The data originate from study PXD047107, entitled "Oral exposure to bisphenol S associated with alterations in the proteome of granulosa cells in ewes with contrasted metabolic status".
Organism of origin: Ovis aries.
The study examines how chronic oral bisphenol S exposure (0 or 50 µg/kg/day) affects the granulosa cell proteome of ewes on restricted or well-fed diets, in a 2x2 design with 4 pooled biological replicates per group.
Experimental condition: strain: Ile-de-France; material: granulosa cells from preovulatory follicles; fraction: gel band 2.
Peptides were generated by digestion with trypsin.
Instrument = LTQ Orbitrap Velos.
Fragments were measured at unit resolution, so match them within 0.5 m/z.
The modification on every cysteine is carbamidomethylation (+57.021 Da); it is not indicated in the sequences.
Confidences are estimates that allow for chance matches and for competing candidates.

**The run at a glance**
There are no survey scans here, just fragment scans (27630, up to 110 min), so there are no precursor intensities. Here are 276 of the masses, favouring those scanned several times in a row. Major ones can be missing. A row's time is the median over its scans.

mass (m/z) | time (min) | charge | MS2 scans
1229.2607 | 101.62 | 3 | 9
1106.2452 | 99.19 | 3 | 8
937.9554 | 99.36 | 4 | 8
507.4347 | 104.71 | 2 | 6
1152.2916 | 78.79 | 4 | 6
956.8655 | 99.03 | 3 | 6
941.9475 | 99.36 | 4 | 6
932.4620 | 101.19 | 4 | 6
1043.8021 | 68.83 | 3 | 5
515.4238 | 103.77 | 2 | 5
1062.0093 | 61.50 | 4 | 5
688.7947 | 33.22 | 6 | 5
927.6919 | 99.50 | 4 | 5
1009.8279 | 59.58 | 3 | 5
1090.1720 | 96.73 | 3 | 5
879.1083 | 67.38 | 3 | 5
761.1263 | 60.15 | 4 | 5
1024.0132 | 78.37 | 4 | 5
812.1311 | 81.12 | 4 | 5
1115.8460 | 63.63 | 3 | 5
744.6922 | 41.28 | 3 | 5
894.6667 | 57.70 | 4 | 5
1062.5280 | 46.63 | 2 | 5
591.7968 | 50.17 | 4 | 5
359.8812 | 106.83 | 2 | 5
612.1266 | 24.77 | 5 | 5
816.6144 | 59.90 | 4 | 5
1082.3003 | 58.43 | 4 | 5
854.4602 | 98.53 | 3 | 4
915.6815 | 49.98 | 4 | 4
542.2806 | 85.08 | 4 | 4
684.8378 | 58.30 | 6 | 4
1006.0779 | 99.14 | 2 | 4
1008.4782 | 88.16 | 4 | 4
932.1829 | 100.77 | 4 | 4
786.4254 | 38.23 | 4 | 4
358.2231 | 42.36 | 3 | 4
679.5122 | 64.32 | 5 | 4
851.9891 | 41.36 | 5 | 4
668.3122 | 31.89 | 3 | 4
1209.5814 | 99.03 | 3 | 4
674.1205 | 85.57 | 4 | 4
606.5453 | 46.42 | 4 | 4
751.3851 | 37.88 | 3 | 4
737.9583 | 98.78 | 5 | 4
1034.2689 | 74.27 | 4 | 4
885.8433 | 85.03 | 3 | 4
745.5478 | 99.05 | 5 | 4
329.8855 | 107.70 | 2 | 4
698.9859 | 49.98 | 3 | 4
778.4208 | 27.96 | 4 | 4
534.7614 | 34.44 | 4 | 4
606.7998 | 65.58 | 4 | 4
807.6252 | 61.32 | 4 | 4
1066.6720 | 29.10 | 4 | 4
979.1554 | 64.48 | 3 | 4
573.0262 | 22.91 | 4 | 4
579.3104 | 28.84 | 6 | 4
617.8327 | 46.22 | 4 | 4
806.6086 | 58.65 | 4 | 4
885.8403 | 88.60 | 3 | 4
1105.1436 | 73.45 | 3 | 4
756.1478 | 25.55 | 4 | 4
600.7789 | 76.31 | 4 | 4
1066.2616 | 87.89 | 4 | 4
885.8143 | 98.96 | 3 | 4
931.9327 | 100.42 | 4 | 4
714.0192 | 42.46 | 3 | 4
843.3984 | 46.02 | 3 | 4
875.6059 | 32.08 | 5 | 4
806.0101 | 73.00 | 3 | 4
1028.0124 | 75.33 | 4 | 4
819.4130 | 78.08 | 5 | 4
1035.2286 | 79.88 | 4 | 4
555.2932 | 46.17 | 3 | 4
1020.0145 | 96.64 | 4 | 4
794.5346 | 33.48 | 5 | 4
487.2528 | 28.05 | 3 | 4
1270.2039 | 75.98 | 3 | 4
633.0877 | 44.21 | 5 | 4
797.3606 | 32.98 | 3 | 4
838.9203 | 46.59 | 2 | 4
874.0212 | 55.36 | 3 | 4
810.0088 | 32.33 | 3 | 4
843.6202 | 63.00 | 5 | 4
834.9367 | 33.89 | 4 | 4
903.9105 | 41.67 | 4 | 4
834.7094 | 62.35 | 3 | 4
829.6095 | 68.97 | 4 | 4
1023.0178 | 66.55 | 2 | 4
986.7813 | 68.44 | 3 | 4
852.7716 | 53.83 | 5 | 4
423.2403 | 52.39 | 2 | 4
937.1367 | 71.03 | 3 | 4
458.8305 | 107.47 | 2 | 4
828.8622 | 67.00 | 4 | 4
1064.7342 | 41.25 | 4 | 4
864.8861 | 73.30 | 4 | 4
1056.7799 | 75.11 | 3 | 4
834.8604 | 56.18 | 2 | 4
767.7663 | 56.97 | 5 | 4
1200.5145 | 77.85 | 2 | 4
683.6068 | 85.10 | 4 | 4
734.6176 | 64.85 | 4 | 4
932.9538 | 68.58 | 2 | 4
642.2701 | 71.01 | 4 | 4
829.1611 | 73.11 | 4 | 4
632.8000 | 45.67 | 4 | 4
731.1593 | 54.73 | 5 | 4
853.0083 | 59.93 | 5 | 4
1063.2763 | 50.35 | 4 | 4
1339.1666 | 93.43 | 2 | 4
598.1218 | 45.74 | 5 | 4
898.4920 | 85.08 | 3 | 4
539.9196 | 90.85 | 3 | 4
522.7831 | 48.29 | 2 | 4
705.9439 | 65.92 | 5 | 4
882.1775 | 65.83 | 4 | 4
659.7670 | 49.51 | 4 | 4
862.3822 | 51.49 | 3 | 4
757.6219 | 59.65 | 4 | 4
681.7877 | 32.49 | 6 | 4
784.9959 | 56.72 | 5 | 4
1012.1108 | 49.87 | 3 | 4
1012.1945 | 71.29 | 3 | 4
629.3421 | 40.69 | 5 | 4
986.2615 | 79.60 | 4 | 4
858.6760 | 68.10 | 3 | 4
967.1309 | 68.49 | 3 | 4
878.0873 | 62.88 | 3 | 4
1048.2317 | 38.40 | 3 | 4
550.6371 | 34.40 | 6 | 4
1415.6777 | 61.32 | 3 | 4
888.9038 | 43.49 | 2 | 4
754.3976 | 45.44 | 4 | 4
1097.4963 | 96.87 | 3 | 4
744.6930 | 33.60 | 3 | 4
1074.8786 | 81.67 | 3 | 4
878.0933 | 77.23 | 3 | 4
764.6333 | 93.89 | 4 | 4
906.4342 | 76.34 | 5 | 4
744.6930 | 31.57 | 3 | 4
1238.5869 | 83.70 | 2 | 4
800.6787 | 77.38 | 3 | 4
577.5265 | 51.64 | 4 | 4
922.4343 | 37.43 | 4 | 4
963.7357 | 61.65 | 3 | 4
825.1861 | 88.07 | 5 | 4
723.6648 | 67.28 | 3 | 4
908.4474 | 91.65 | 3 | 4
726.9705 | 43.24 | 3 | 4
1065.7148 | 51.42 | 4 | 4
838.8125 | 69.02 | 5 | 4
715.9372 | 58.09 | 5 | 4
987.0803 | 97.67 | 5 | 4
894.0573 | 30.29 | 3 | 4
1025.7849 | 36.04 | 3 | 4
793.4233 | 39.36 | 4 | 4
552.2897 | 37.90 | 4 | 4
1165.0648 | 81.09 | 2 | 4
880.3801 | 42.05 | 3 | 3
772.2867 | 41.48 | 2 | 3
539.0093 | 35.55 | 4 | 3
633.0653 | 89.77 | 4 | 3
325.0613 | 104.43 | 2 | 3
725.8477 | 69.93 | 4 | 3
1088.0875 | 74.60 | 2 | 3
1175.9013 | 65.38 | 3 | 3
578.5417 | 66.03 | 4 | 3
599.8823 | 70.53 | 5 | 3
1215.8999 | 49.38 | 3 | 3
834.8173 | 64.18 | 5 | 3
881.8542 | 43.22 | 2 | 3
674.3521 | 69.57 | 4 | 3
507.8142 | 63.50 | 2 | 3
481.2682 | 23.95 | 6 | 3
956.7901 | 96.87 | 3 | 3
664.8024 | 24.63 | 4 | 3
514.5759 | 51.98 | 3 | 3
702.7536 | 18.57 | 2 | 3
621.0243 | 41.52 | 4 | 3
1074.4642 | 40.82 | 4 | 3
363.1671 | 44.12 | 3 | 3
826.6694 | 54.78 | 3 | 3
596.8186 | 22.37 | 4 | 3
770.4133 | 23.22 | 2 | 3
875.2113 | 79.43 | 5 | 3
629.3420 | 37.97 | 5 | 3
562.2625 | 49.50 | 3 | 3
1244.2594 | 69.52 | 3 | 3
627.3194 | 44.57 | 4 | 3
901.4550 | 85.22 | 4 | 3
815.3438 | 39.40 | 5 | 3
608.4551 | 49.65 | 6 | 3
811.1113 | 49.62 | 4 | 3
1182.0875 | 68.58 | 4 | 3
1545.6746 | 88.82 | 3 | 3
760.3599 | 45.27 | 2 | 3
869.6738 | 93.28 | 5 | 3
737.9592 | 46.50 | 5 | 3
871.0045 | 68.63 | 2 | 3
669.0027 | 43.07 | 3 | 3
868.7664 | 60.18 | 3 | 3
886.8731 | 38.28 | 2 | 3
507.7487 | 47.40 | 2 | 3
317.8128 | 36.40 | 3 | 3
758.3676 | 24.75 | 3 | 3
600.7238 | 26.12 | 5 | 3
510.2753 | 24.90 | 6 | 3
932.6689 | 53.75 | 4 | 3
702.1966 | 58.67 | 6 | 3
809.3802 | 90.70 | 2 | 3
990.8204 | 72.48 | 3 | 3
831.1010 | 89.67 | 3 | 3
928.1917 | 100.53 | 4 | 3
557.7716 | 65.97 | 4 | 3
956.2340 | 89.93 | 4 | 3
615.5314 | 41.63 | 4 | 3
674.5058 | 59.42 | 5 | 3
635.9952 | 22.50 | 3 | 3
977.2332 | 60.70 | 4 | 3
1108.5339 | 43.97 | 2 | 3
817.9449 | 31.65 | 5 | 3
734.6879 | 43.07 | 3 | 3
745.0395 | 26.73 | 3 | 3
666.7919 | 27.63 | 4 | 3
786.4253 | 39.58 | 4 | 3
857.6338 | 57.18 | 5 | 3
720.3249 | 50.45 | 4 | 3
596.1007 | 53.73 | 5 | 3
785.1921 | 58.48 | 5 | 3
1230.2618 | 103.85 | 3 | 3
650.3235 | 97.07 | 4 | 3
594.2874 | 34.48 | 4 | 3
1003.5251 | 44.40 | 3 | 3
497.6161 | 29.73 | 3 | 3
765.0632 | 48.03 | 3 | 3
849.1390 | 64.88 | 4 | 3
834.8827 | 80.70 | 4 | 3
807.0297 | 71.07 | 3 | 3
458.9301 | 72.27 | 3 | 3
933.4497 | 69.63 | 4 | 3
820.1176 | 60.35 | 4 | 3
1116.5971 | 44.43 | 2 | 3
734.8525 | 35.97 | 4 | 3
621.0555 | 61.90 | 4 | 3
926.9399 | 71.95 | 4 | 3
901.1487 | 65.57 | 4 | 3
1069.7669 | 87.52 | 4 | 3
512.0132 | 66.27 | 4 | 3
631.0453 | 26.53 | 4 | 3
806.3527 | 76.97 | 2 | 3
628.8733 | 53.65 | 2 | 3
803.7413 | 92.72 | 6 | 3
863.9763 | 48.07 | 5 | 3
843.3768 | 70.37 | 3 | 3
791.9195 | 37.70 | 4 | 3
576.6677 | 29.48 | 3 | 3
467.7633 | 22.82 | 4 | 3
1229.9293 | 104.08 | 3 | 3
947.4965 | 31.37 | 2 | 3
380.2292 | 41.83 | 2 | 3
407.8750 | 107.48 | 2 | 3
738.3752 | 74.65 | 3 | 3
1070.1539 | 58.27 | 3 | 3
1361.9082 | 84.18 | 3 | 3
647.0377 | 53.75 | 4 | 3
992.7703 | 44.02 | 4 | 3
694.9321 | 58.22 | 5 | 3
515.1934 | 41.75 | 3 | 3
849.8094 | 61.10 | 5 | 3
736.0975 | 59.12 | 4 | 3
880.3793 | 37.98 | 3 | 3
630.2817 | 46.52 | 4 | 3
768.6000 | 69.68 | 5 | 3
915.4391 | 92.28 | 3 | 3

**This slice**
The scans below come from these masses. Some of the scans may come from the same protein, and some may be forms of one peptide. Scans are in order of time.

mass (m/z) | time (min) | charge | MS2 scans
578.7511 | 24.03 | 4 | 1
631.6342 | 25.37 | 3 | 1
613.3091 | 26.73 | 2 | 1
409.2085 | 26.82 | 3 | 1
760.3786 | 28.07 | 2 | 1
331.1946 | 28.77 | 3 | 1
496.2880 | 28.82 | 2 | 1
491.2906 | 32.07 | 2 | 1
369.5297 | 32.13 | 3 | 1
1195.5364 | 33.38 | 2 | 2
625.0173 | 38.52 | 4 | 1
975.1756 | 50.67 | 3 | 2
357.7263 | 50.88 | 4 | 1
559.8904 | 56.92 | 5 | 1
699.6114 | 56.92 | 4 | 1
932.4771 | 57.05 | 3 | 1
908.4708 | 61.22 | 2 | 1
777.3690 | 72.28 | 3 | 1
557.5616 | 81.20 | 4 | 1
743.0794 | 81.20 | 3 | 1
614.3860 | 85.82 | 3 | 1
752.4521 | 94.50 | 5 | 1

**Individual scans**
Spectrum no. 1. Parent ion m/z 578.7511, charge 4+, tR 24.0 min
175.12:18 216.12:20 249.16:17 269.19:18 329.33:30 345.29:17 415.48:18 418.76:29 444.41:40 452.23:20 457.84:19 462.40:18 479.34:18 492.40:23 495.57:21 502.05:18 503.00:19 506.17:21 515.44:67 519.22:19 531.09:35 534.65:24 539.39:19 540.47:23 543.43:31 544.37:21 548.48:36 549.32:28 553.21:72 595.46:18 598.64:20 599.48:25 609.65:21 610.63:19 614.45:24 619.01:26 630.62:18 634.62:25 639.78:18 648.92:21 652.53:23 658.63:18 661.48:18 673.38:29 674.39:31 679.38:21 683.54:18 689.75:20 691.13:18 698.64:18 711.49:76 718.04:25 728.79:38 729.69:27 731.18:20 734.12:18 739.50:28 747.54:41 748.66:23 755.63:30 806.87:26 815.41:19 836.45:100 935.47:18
Putative peptide: unidentified

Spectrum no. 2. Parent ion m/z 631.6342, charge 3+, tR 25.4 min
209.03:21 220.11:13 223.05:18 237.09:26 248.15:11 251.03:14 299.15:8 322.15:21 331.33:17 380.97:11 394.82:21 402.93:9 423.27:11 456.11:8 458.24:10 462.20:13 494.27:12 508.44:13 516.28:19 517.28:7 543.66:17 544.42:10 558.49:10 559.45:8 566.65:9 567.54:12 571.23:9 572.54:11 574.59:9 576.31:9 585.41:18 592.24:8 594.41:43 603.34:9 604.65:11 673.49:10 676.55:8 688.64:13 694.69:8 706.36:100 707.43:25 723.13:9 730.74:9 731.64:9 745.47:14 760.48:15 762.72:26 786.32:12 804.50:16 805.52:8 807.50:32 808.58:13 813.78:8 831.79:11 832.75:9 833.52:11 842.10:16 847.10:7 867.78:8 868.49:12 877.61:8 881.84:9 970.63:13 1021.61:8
Putative peptide: HIKEHDYYTPTGEFR [90%]
From: STT3 oligosaccharyltransferase complex catalytic subunit A (STT3A, A0AC11BZE9)
Annotation:
322.15 → y2
380.97 → b6^2
508.44 → y4 or b4
567.54 → y9^2
594.41 → b9^2
706.36 → y6
707.43 → y6 13C
760.48 → b6
807.50 → y7
808.58 → y7 13C
970.63 → y8

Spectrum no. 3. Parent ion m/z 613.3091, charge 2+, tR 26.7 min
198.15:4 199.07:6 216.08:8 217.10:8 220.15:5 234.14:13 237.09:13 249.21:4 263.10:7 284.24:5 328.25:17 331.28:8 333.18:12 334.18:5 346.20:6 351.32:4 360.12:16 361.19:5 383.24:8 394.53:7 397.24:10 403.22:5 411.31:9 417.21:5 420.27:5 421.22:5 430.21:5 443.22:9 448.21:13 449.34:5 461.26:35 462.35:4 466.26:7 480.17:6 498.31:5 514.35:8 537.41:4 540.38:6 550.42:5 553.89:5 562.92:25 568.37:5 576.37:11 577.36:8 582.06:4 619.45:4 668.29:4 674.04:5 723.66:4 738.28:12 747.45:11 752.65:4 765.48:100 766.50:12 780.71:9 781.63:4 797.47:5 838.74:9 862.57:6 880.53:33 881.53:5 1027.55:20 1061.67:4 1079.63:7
Putative peptide: TPFDPKETYK [99%]
From: Serpin domain-containing protein (JEQ12_008023, A0A835ZX46)
Annotation:
199.07 → b2
328.25 → b3-H2O
346.20 → b3
383.24 → y6^2
411.31 → y3
443.22 → b4-H2O
461.26 → b4
462.35 → b4 13C
514.35 → y8^2
562.92 → y9^2
747.45 → y6-H2O
765.48 → y6
766.50 → y6 13C
797.47 → b7-H2O
862.57 → y7-H2O
880.53 → y7
881.53 → y7 13C
1027.55 → y8
1061.67 → b9-H2O
1079.63 → b9

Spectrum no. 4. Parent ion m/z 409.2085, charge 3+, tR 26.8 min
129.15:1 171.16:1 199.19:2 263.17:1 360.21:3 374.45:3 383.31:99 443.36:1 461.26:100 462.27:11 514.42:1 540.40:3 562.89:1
Same neutral mass as scan 3, in a different charge state and at about the same time. Shared peaks include scan 3's b2, b4 and y6^2.
Putative peptide: TPFDPKETYK [90%]
From: Serpin domain-containing protein (JEQ12_008023, A0A835ZX46)
Annotation:
199.19 → b2
374.45 → y6-H2O^2
383.31 → y6^2
461.26 → b4
462.27 → b4 13C

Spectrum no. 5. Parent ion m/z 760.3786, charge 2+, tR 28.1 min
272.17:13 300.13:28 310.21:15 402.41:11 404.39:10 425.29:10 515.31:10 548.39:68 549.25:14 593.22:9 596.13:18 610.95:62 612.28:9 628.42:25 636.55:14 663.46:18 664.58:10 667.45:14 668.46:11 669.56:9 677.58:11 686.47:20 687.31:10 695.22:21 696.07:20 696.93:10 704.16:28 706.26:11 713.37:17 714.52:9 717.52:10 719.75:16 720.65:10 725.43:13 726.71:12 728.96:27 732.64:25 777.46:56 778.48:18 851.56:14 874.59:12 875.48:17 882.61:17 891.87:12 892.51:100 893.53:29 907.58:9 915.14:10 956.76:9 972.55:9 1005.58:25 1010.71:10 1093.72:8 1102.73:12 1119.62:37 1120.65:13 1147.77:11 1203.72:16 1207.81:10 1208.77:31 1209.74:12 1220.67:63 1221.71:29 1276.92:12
Putative peptide: IWTNIDNDGSKTR [99%]
From: Basigin (JEQ12_016723, A0A6P3EDY8)
Annotation:
272.17 → a2
300.13 → b2
404.39 → y3
515.31 → b4
548.39 → y5
549.25 → y5 13C
610.95 → y11^2
628.42 → b5
663.46 → y6
664.58 → y6 13C
725.43 → b6-H2O
777.46 → y7
778.48 → y7 13C
875.48 → y8-NH3
892.51 → y8
893.53 → y8 13C
972.55 → b8
1005.58 → y9
1119.62 → y10
1120.65 → y10 13C
1220.67 → y11
1221.71 → y11 13C

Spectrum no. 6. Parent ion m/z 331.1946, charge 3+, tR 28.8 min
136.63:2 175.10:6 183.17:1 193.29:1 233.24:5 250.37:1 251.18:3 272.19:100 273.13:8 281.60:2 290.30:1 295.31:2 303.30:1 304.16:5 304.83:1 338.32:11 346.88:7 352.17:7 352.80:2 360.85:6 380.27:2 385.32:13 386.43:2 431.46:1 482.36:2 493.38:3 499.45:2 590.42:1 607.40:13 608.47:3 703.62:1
Putative peptide: IHELNLPR [99%]
From: Serpin domain-containing protein (JEQ12_008023, A0A835ZX46)
Annotation:
175.10 → y1
233.24 → b2-H2O
251.18 → b2
272.19 → y2
304.16 → b5^2
360.85 → b6^2
380.27 → b3
385.32 → y3
386.43 → y3 13C
493.38 → b4
607.40 → b5
608.47 → b5 13C

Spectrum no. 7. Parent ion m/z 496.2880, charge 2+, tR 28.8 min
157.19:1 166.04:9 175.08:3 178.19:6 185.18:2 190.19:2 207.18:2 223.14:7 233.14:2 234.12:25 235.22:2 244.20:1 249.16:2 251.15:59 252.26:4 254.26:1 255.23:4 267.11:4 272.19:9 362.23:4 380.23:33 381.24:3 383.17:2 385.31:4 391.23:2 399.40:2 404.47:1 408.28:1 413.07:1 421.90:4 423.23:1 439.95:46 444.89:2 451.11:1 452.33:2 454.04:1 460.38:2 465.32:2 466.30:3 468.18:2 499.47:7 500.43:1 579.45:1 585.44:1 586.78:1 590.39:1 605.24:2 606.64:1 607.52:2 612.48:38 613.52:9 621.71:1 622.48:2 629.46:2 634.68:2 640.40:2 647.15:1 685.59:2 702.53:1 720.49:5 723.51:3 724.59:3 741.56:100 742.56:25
The same neutral mass as scan 6, at another charge and at about the same time. Shared peaks include scan 6's b2, b3, b5, y1, y2 and y3.
Putative peptide: IHELNLPR [99%]
From: Serpin domain-containing protein (JEQ12_008023, A0A835ZX46)
Annotation:
175.08 → y1
223.14 → a2
234.12 → b2-NH3
251.15 → b2
255.23 → y2-NH3
272.19 → y2
362.23 → b3-H2O
380.23 → b3
381.24 → b3 13C
385.31 → y3
439.95 → y7^2
465.32 → a4
499.47 → y4
500.43 → y4 13C
607.52 → b5
612.48 → y5
613.52 → y5 13C
720.49 → b6
723.51 → y6-H2O
741.56 → y6
742.56 → y6 13C

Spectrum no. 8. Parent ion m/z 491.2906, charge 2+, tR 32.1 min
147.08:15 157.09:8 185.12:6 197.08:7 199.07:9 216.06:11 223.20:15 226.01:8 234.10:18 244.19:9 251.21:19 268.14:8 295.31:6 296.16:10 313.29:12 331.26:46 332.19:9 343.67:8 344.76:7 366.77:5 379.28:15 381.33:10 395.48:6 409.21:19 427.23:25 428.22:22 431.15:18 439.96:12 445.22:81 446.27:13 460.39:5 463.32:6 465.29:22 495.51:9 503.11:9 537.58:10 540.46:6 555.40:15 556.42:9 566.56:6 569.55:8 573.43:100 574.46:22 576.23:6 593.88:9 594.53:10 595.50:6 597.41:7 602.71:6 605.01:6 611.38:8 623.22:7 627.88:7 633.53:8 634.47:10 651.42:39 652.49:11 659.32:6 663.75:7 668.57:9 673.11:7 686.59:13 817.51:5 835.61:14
Putative peptide: (-17.03)-QLALKNPSK [99%]
From: Serpin domain-containing protein (JEQ12_008023, A0A835ZX46)
Annotation:
147.08 → y1
197.08 → a2
223.20 → y4^2
234.10 → y2
268.14 → a3
296.16 → b3
313.29 → y3-H2O
331.26 → y3
379.28 → y7^2
409.21 → b4
445.22 → y4
446.27 → y4 13C
537.58 → b5
555.40 → y5-H2O
573.43 → y5
574.46 → y5 13C
633.53 → b6-H2O
634.47 → b6-NH3
651.42 → b6
652.49 → b6 13C
686.59 → y6
817.51 → b8-H2O
835.61 → b8

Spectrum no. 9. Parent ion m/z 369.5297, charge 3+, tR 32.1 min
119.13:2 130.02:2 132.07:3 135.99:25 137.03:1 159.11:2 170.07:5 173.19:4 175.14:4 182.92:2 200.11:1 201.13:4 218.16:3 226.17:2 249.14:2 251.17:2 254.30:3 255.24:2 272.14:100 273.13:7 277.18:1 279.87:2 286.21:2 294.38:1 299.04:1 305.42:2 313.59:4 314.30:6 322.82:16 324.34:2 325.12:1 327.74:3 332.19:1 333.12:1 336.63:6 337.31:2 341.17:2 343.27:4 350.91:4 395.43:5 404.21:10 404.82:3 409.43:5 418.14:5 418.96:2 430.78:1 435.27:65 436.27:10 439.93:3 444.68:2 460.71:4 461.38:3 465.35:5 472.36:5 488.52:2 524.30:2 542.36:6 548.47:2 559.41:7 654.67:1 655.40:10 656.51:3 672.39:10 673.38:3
Putative peptide: WRESLYPR [99%]
From: Serpin domain-containing protein (JEQ12_008023, A0A835ZX46)
Annotation:
135.99 → imm. Y
175.14 → y1
272.14 → y2
343.27 → b2
435.27 → y3
436.27 → y3 13C
472.36 → b3
548.47 → y4
559.41 → b4
655.40 → b5-NH3
656.51 → b5-NH3 13C
672.39 → b5
673.38 → b5 13C

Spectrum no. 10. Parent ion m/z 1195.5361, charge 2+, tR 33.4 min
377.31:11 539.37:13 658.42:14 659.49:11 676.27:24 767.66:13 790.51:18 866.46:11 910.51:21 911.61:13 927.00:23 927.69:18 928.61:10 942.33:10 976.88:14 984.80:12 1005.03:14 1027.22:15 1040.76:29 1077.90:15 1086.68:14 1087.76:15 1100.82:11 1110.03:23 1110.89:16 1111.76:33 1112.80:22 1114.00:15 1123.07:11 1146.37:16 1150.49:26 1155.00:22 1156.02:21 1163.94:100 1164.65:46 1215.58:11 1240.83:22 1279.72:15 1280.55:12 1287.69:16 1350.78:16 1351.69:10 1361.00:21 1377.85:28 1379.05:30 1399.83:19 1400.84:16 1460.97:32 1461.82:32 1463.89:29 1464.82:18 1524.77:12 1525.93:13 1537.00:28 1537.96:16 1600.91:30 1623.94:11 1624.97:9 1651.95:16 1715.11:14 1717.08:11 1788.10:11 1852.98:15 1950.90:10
Putative peptide: GDTYACVVM(+15.99)HEALHNHYTQK [90%]
From: Uncharacterized protein (A0AC11DIZ4)
Annotation:
539.37 → y4
658.42 → y5-H2O
676.27 → y5 or b12^2
767.66 → b7
790.51 → y6
866.46 → b8
910.51 → y7-NH3
911.61 → y7-NH3 13C
927.69 → y7
928.61 → y7 13C
942.33 → y15^2
1040.76 → y8
1111.76 → y9
1112.80 → y9 13C
1150.49 → b10
1240.83 → y10
1279.72 → b11
1280.55 → b11 13C
1350.78 → b12
1351.69 → b12 13C
1377.85 → y11
1463.89 → b13
1464.82 → b13 13C
1524.77 → y12
1525.93 → y12 13C
1600.91 → b14
1623.94 → y13
1624.97 → y13 13C

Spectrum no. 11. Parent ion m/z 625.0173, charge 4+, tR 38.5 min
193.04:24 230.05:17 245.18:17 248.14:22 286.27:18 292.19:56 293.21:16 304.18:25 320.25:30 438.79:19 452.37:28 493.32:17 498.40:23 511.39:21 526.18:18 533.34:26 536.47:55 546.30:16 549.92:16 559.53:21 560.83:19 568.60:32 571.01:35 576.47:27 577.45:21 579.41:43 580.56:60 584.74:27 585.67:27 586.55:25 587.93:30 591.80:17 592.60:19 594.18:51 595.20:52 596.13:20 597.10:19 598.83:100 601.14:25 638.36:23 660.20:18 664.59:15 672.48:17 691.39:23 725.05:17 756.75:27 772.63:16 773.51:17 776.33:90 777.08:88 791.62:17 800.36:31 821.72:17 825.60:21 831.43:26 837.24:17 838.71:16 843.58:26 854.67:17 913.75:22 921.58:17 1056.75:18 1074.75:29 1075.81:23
Putative peptide: not identified

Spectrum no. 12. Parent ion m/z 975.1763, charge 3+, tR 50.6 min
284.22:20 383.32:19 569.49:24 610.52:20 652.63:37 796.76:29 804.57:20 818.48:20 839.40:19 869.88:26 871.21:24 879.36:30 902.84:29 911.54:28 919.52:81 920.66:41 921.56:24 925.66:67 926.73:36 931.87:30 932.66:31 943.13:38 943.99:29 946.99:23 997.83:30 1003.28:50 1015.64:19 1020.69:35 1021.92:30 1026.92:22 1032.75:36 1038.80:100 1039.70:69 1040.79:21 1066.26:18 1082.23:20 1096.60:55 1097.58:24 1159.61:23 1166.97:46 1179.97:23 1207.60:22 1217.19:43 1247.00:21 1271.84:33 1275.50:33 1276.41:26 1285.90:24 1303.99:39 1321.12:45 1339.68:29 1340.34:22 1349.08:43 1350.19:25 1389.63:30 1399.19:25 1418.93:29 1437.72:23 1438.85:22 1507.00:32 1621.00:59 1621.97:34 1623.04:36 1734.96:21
Putative peptide: KVFTQEADLSGITDDHKLEVSQVVHK [99%]
From: Serpin domain-containing protein (JEQ12_008023, A0A835ZX46)
Annotation:
284.22 → y2
383.32 → y3
610.52 → y5
652.63 → y11^2
796.76 → y7
804.57 → b7
919.52 → b8
920.66 → b8 13C
925.66 → y8
926.73 → y8 13C
932.66 → y25^3
946.99 → y17^2
1003.28 → y18^2
1015.64 → b9-NH3
1032.75 → b9
1038.80 → y9
1039.70 → y9 13C
1166.97 → y10
1275.50 → y23^2
1285.90 → y11-H2O
1303.99 → y11
1321.12 → b24^2
1349.08 → y24^2
1389.63 → b25^2 or y25-H2O^2
1418.93 → y12
1621.00 → b15
1621.97 → b15 13C

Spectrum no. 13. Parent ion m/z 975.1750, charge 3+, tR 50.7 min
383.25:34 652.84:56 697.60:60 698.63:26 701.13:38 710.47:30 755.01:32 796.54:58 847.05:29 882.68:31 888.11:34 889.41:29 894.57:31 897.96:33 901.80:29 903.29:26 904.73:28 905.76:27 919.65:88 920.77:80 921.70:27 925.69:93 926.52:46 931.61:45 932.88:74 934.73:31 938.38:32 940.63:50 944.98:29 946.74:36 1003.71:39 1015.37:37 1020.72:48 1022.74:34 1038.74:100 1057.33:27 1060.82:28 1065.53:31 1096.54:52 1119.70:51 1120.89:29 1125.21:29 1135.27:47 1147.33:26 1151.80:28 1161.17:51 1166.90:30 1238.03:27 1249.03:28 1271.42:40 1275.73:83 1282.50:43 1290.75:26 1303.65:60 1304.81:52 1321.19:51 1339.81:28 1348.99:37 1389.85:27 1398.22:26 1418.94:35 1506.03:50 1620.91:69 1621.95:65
Same precursor as scan 12 and at about the same time. Shared peaks include that scan's y8, y9, y10, y11, y12, y17^2, y24^2 and y25^3.
Putative peptide: KVFTQEADLSGITDDHKLEVSQVVHK [99%]
From: Serpin domain-containing protein (JEQ12_008023, A0A835ZX46)
Annotation:
383.25 → y3
697.60 → y6
698.63 → y6 13C
796.54 → y7
903.29 → y16^2
919.65 → b8
925.69 → y8
926.52 → y8 13C
932.88 → y25^3
946.74 → y17^2
1038.74 → y9
1060.82 → y19^2
1096.54 → y20^2
1119.70 → b10
1120.89 → b10 13C
1151.80 → y21-H2O^2
1166.90 → y10
1271.42 → b23^2
1303.65 → y11
1304.81 → y11 13C
1339.81 → y24-H2O^2
1348.99 → y24^2
1398.22 → y25^2
1418.94 → y12
1506.03 → b14
1620.91 → b15
1621.95 → b15 13C

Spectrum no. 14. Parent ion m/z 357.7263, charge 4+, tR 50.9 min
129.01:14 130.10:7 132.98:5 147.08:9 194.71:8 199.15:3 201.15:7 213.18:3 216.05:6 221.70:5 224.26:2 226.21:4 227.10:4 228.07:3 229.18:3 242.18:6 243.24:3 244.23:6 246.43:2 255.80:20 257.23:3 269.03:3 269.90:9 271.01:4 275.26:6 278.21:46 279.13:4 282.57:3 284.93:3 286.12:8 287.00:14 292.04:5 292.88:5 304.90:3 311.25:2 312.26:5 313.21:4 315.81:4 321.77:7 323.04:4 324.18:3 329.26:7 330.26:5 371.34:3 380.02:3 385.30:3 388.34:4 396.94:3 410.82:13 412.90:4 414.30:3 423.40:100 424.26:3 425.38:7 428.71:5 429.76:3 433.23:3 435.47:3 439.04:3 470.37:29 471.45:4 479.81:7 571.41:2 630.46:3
Putative peptide: LKDILSQLEIKK [99%]
From: Serpin domain-containing protein (JEQ12_008023, A0A835ZX46)
Annotation:
129.01 → y1-H2O
147.08 → y1
242.18 → b2
275.26 → y2
388.34 → y3
423.40 → y7^2
470.37 → b4
471.45 → b4 13C
630.46 → y5

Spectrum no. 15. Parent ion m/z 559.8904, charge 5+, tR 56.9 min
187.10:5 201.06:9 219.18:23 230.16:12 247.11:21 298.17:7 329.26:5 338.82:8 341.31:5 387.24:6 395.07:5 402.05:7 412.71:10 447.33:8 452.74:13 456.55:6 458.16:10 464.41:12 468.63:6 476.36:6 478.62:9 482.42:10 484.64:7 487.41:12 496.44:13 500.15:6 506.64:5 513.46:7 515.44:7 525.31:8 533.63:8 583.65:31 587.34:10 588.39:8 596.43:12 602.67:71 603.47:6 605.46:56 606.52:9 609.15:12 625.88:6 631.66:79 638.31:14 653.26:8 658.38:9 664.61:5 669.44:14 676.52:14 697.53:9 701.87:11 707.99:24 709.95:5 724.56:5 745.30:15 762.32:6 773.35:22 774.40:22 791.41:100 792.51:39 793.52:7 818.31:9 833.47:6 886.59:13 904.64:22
Relative to scan 12, the neutral mass is about 128.09 Da lighter. Moved by the same mass: that scan's b7 to 676.52 (b6 here), b8 to 791.41 (b7 here), b9 to 904.64 (b8 here), y5 to 482.42 (y4 here).
Putative peptide: VFTQEADLSGITDDHKLEVSQVVHK [99%]
From: Serpin domain-containing protein (JEQ12_008023, A0A835ZX46)
Annotation:
219.18 → a2
247.11 → b2
464.41 → y4-H2O
476.36 → b4
482.42 → y4
583.65 → y15^3
587.34 → b5-H2O
602.67 → y16^3
605.46 → b5
606.52 → b5 13C
631.66 → y17^3 or b12^2
658.38 → b6-H2O
669.44 → y18^3
676.52 → b6
697.53 → y6
709.95 → y12^2
774.40 → b7-NH3 or y21^3
791.41 → b7
792.51 → b7 13C
818.31 → y14^2
886.59 → b8-H2O
904.64 → b8

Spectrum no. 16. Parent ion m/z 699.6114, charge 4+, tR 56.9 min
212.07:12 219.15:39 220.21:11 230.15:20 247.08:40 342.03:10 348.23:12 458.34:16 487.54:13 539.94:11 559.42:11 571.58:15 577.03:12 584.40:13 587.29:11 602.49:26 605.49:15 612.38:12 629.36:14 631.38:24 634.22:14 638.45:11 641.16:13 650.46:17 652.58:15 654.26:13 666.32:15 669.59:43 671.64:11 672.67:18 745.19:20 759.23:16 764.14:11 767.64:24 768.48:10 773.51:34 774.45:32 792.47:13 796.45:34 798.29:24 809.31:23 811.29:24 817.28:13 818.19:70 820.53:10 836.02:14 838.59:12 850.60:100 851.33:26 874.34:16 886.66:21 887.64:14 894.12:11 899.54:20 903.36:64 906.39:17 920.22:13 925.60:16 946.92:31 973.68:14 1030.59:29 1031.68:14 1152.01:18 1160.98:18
The same neutral mass as scan 15, at another charge and at about the same time. Shared peaks include that scan's b2, b5, y14^2 and y16^3.
Putative peptide: VFTQEADLSGITDDHKLEVSQVVHK [99%]
From: Serpin domain-containing protein (JEQ12_008023, A0A835ZX46)
Annotation:
219.15 → a2
247.08 → b2
348.23 → b3
458.34 → b4-H2O
587.29 → b5-H2O
602.49 → y16^3
605.49 → b5
652.58 → y11^2
767.64 → y13^2
796.45 → y7
818.19 → y14^2
850.60 → y23^3
874.34 → y15^2
903.36 → y16^2
925.60 → y8
946.92 → y17^2
1160.98 → y21^2

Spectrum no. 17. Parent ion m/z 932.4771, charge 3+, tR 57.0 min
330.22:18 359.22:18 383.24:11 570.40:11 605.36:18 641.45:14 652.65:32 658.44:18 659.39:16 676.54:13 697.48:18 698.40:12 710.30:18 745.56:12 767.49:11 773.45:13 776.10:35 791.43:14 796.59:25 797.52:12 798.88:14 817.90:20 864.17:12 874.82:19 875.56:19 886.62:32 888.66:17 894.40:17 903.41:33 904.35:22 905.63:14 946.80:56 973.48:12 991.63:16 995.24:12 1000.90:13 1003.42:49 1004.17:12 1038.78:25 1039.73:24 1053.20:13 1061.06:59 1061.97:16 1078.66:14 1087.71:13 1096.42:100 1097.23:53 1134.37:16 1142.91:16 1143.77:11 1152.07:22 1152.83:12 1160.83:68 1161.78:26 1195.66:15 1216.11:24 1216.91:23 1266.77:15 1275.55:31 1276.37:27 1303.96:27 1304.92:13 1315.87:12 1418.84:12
The same neutral mass as scan 15, in a different charge state and at about the same time. The peaks in common include scan 15's b5, b6, b7, y6 and y12^2.
Putative peptide: VFTQEADLSGITDDHKLEVSQVVHK [99%]
From: Serpin domain-containing protein (JEQ12_008023, A0A835ZX46)
Annotation:
330.22 → b3-H2O
383.24 → y3
605.36 → b5
652.65 → y11^2
658.44 → b6-H2O
676.54 → b6
697.48 → y6
710.30 → y12^2
767.49 → y13^2
773.45 → b7-H2O
791.43 → b7
796.59 → y7
797.52 → y7 13C
874.82 → y15^2
886.62 → b8-H2O
903.41 → y16^2
946.80 → y17^2
991.63 → b9
1000.90 → b18^2
1003.42 → y18^2
1038.78 → y9
1096.42 → y20^2
1160.83 → y21^2
1275.55 → y23^2
1303.96 → y11
1304.92 → y11 13C
1418.84 → y12

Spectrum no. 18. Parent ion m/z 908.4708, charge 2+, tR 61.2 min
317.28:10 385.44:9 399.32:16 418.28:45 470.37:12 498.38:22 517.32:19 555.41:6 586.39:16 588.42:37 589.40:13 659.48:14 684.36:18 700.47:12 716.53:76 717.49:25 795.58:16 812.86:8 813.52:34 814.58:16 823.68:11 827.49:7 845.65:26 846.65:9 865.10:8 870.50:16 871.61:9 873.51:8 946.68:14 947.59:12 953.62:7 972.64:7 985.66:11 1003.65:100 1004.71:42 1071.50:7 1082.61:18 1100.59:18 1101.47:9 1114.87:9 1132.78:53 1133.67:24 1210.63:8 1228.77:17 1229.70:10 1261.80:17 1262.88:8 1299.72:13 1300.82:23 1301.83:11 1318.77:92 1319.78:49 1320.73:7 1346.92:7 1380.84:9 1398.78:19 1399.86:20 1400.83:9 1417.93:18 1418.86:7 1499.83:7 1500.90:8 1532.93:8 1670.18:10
Putative peptide: AVLDVGEEGTEGAAVTGIK [99%]
From: Serpin domain-containing protein (JEQ12_008023, A0A835ZX46)
Annotation:
317.28 → y3
399.32 → b4
418.28 → y4
470.37 → a5
498.38 → b5
517.32 → y5
555.41 → b6
588.42 → y6
589.40 → y6 13C
659.48 → y7
684.36 → b7
716.53 → y8
717.49 → y8 13C
795.58 → b8-H2O
813.52 → b8
814.58 → b8 13C
823.68 → y17^2
827.49 → y9-H2O
845.65 → y9
846.65 → y9 13C
870.50 → b9
871.61 → b9 13C
946.68 → y10
953.62 → b10-H2O
985.66 → y11-H2O
1003.65 → y11
1004.71 → y11 13C
1082.61 → b11-H2O
1100.59 → b11
1101.47 → b11 13C
1132.78 → y12
1133.67 → y12 13C
1210.63 → b13-H2O
1228.77 → b13
1229.70 → b13 13C
1261.80 → y13
1262.88 → y13 13C
1299.72 → b14
1300.82 → y14-H2O
1301.83 → y14-H2O 13C
1318.77 → y14
1319.78 → y14 13C
1380.84 → b15-H2O
1398.78 → b15
1399.86 → y15-H2O
1417.93 → y15
1418.86 → y15 13C
1499.83 → b16
1532.93 → y16

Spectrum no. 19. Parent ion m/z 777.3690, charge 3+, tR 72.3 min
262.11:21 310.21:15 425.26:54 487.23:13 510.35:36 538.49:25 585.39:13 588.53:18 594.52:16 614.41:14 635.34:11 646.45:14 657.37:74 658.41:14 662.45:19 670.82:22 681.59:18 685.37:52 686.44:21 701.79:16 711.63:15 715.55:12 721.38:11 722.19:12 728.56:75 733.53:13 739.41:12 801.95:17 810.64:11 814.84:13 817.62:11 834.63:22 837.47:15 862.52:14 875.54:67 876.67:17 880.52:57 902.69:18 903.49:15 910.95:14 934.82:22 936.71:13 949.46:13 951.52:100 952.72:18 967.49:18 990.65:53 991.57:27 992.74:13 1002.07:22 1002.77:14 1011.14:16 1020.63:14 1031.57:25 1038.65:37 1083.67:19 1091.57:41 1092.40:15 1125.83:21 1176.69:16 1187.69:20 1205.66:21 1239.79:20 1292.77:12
Putative peptide: GTAVDDHALASSNTDFAFSLYK [99%]
From: Serpin domain-containing protein (JEQ12_008023, A0A835ZX46)
Annotation:
310.21 → y2
510.35 → y4
657.37 → y5
658.41 → y5 13C
670.82 → b14^2
728.56 → y6 or b15^2
801.95 → b16^2
837.47 → b17^2
862.52 → b9-H2O
875.54 → y7
876.67 → y7 13C
880.52 → b9
910.95 → b18^2
951.52 → b10
952.72 → b10 13C
990.65 → y8
991.57 → y8 13C
1011.14 → b20^2
1038.65 → b11
1083.67 → b21-H2O^2
1091.57 → y9
1092.40 → y9 13C
1187.69 → y10-H2O
1205.66 → y10
1239.79 → b13
1292.77 → y11

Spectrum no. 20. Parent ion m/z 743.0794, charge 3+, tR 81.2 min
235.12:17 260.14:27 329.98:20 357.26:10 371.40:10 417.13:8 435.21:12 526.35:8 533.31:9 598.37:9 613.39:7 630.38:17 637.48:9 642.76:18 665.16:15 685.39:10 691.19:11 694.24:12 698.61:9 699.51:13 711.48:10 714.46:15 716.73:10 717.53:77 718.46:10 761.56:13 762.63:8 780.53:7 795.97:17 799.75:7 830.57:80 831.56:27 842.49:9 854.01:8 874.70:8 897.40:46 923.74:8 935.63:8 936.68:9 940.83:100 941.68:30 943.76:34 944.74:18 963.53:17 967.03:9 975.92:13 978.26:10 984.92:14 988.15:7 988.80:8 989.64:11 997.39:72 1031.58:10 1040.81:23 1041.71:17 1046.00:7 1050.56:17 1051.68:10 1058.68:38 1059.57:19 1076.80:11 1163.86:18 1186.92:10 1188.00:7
Putative peptide: FSISSDYKLKDILSQLEIK [99%]
From: Serpin domain-containing protein (JEQ12_008023, A0A835ZX46)
Annotation:
235.12 → b2
260.14 → y2
435.21 → b4
613.39 → y5-NH3
630.38 → y5
637.48 → b6
642.76 → b11^2
699.51 → b12^2 or y6-H2O
714.46 → y12^2
717.53 → y6
718.46 → y6 13C
795.97 → y13^2
799.75 → b14^2
830.57 → y7
831.56 → y7 13C
897.40 → y15^2
940.83 → y16^2
943.76 → y8
944.74 → y8 13C
984.92 → b17^2
988.15 → y17-H2O^2
997.39 → y17^2
1040.81 → y18^2
1058.68 → y9
1059.57 → y9 13C
1186.92 → y10
1188.00 → y10 13C

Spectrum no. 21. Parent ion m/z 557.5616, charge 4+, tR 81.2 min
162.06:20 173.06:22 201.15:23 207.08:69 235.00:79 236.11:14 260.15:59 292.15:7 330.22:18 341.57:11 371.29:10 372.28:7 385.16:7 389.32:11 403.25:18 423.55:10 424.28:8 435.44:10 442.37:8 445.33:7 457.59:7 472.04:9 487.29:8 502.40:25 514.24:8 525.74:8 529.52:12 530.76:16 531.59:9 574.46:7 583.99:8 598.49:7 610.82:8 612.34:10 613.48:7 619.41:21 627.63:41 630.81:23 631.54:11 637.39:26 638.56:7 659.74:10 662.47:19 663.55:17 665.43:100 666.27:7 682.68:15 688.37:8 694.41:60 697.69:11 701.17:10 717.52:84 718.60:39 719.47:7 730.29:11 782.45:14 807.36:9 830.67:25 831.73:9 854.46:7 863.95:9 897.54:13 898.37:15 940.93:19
Same neutral mass as scan 20, at another charge and at about the same time. The peaks in common include that scan's b2, b4, b6, y2, y6, y7 and y16^2.
Putative peptide: FSISSDYKLKDILSQLEIK [99%]
From: Serpin domain-containing protein (JEQ12_008023, A0A835ZX46)
Annotation:
207.08 → a2
235.00 → b2
260.15 → y2
330.22 → b3-H2O
371.29 → y3-H2O
389.32 → y3
435.44 → b4
502.40 → y4
598.49 → y15^3
619.41 → b6-H2O
627.63 → y16^3
637.39 → b6
638.56 → b6 13C
665.43 → y17^3
694.41 → y18^3
717.52 → y6
718.60 → y6 13C
782.45 → b7-H2O
830.67 → y7
831.73 → y7 13C
863.95 → b15^2
940.93 → y16^2

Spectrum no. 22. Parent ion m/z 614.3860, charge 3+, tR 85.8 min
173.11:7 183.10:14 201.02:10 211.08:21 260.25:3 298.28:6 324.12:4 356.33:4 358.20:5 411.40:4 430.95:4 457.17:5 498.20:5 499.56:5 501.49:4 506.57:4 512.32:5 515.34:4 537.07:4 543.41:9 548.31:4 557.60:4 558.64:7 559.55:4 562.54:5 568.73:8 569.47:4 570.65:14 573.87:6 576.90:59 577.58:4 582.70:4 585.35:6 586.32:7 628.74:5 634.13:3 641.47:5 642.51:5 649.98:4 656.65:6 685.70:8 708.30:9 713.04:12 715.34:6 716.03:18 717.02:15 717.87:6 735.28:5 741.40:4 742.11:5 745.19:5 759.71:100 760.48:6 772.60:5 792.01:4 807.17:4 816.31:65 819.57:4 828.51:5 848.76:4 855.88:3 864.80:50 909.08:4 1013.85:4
Putative peptide: IPLSFNRPFLIAIVLK [99%]
From: Serpin domain-containing protein (JEQ12_008023, A0A835ZX46)
Annotation:
183.10 → a2
211.08 → b2
260.25 → y2
411.40 → b4
537.07 → b9^2
543.41 → y5
576.90 → y15^3
649.98 → b11^2
656.65 → y6
716.03 → y12^2
742.11 → b13^2
759.71 → y13^2
816.31 → y14^2
828.51 → b7
864.80 → y15^2
1013.85 → y9

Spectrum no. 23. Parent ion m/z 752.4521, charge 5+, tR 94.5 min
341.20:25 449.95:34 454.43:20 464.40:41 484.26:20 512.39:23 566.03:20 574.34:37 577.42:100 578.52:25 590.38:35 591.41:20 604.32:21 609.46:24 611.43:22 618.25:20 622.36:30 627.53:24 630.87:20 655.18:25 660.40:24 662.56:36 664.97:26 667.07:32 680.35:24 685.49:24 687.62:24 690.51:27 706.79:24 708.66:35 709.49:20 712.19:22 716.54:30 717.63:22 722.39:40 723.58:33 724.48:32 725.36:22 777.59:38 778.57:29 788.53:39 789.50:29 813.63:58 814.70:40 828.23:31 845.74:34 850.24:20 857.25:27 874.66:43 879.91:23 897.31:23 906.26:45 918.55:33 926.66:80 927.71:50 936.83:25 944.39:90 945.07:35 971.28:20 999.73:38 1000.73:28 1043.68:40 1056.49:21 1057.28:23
Putative peptide: VGITSINKIPLSFNRPFLIAIVLKDTQSIIFLGK isolated at M+2 [85%] or something unlisted [15%]
From: Serpin domain-containing protein (JEQ12_008023, A0A835ZX46)
Annotation:
464.40 → y4
512.39 → b10^2
577.42 → y5
578.52 → y5 13C
667.07 → b18^3
685.49 → b7
690.51 → y6
777.59 → y7
813.63 → b8
926.66 → b9
927.71 → b9 13C
936.83 → y17^2
944.39 → y25^3
999.73 → b18^2
1056.49 → b19^2

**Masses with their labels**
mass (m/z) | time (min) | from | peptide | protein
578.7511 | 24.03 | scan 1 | not assigned | -
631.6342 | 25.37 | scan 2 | HIKEHDYYTPTGEFR | STT3A
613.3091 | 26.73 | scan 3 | TPFDPKETYK | Serpin domain-containing protein (A0A835ZX46)
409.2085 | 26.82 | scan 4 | TPFDPKETYK | Serpin domain-containing protein (A0A835ZX46)
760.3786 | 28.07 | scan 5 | IWTNIDNDGSKTR | Basigin (A0A6P3EDY8)
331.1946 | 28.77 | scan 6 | IHELNLPR | Serpin domain-containing protein (A0A835ZX46)
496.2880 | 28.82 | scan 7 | IHELNLPR | Serpin domain-containing protein (A0A835ZX46)
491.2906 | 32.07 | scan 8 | (-17.03)-QLALKNPSK | Serpin domain-containing protein (A0A835ZX46)
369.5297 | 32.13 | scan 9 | WRESLYPR | Serpin domain-containing protein (A0A835ZX46)
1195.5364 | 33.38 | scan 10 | GDTYACVVM(+15.99)HEALHNHYTQK | Uncharacterized protein (A0AC11DIZ4)
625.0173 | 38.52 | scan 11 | not assigned | -
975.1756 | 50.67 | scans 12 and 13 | KVFTQEADLSGITDDHKLEVSQVVHK | Serpin domain-containing protein (A0A835ZX46)
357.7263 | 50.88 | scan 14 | LKDILSQLEIKK | Serpin domain-containing protein (A0A835ZX46)
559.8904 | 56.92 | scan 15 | VFTQEADLSGITDDHKLEVSQVVHK | Serpin domain-containing protein (A0A835ZX46)
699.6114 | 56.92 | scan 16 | VFTQEADLSGITDDHKLEVSQVVHK | Serpin domain-containing protein (A0A835ZX46)
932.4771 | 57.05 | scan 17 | VFTQEADLSGITDDHKLEVSQVVHK | Serpin domain-containing protein (A0A835ZX46)
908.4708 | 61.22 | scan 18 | AVLDVGEEGTEGAAVTGIK | Serpin domain-containing protein (A0A835ZX46)
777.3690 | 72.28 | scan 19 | GTAVDDHALASSNTDFAFSLYK | Serpin domain-containing protein (A0A835ZX46)
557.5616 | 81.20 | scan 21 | FSISSDYKLKDILSQLEIK | Serpin domain-containing protein (A0A835ZX46)
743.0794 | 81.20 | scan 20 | FSISSDYKLKDILSQLEIK | Serpin domain-containing protein (A0A835ZX46)
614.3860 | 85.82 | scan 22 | IPLSFNRPFLIAIVLK | Serpin domain-containing protein (A0A835ZX46)
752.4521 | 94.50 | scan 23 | VGITSINKIPLSFNRPFLIAIVLKDTQSIIFLGK isolated at M+2 | Serpin domain-containing protein (A0A835ZX46)

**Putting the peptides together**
- Scans 3, 4, 6, 7, 8, 9, 12, 13, 14, 15, 16, 17, 18, 19, 20, 21, 22 and 23: 12 peptides of Serpin domain-containing protein (JEQ12_008023, A0A835ZX46). These scans cover residues 23-53, 201-210, 281-288 and 290-395 of its 402 residues.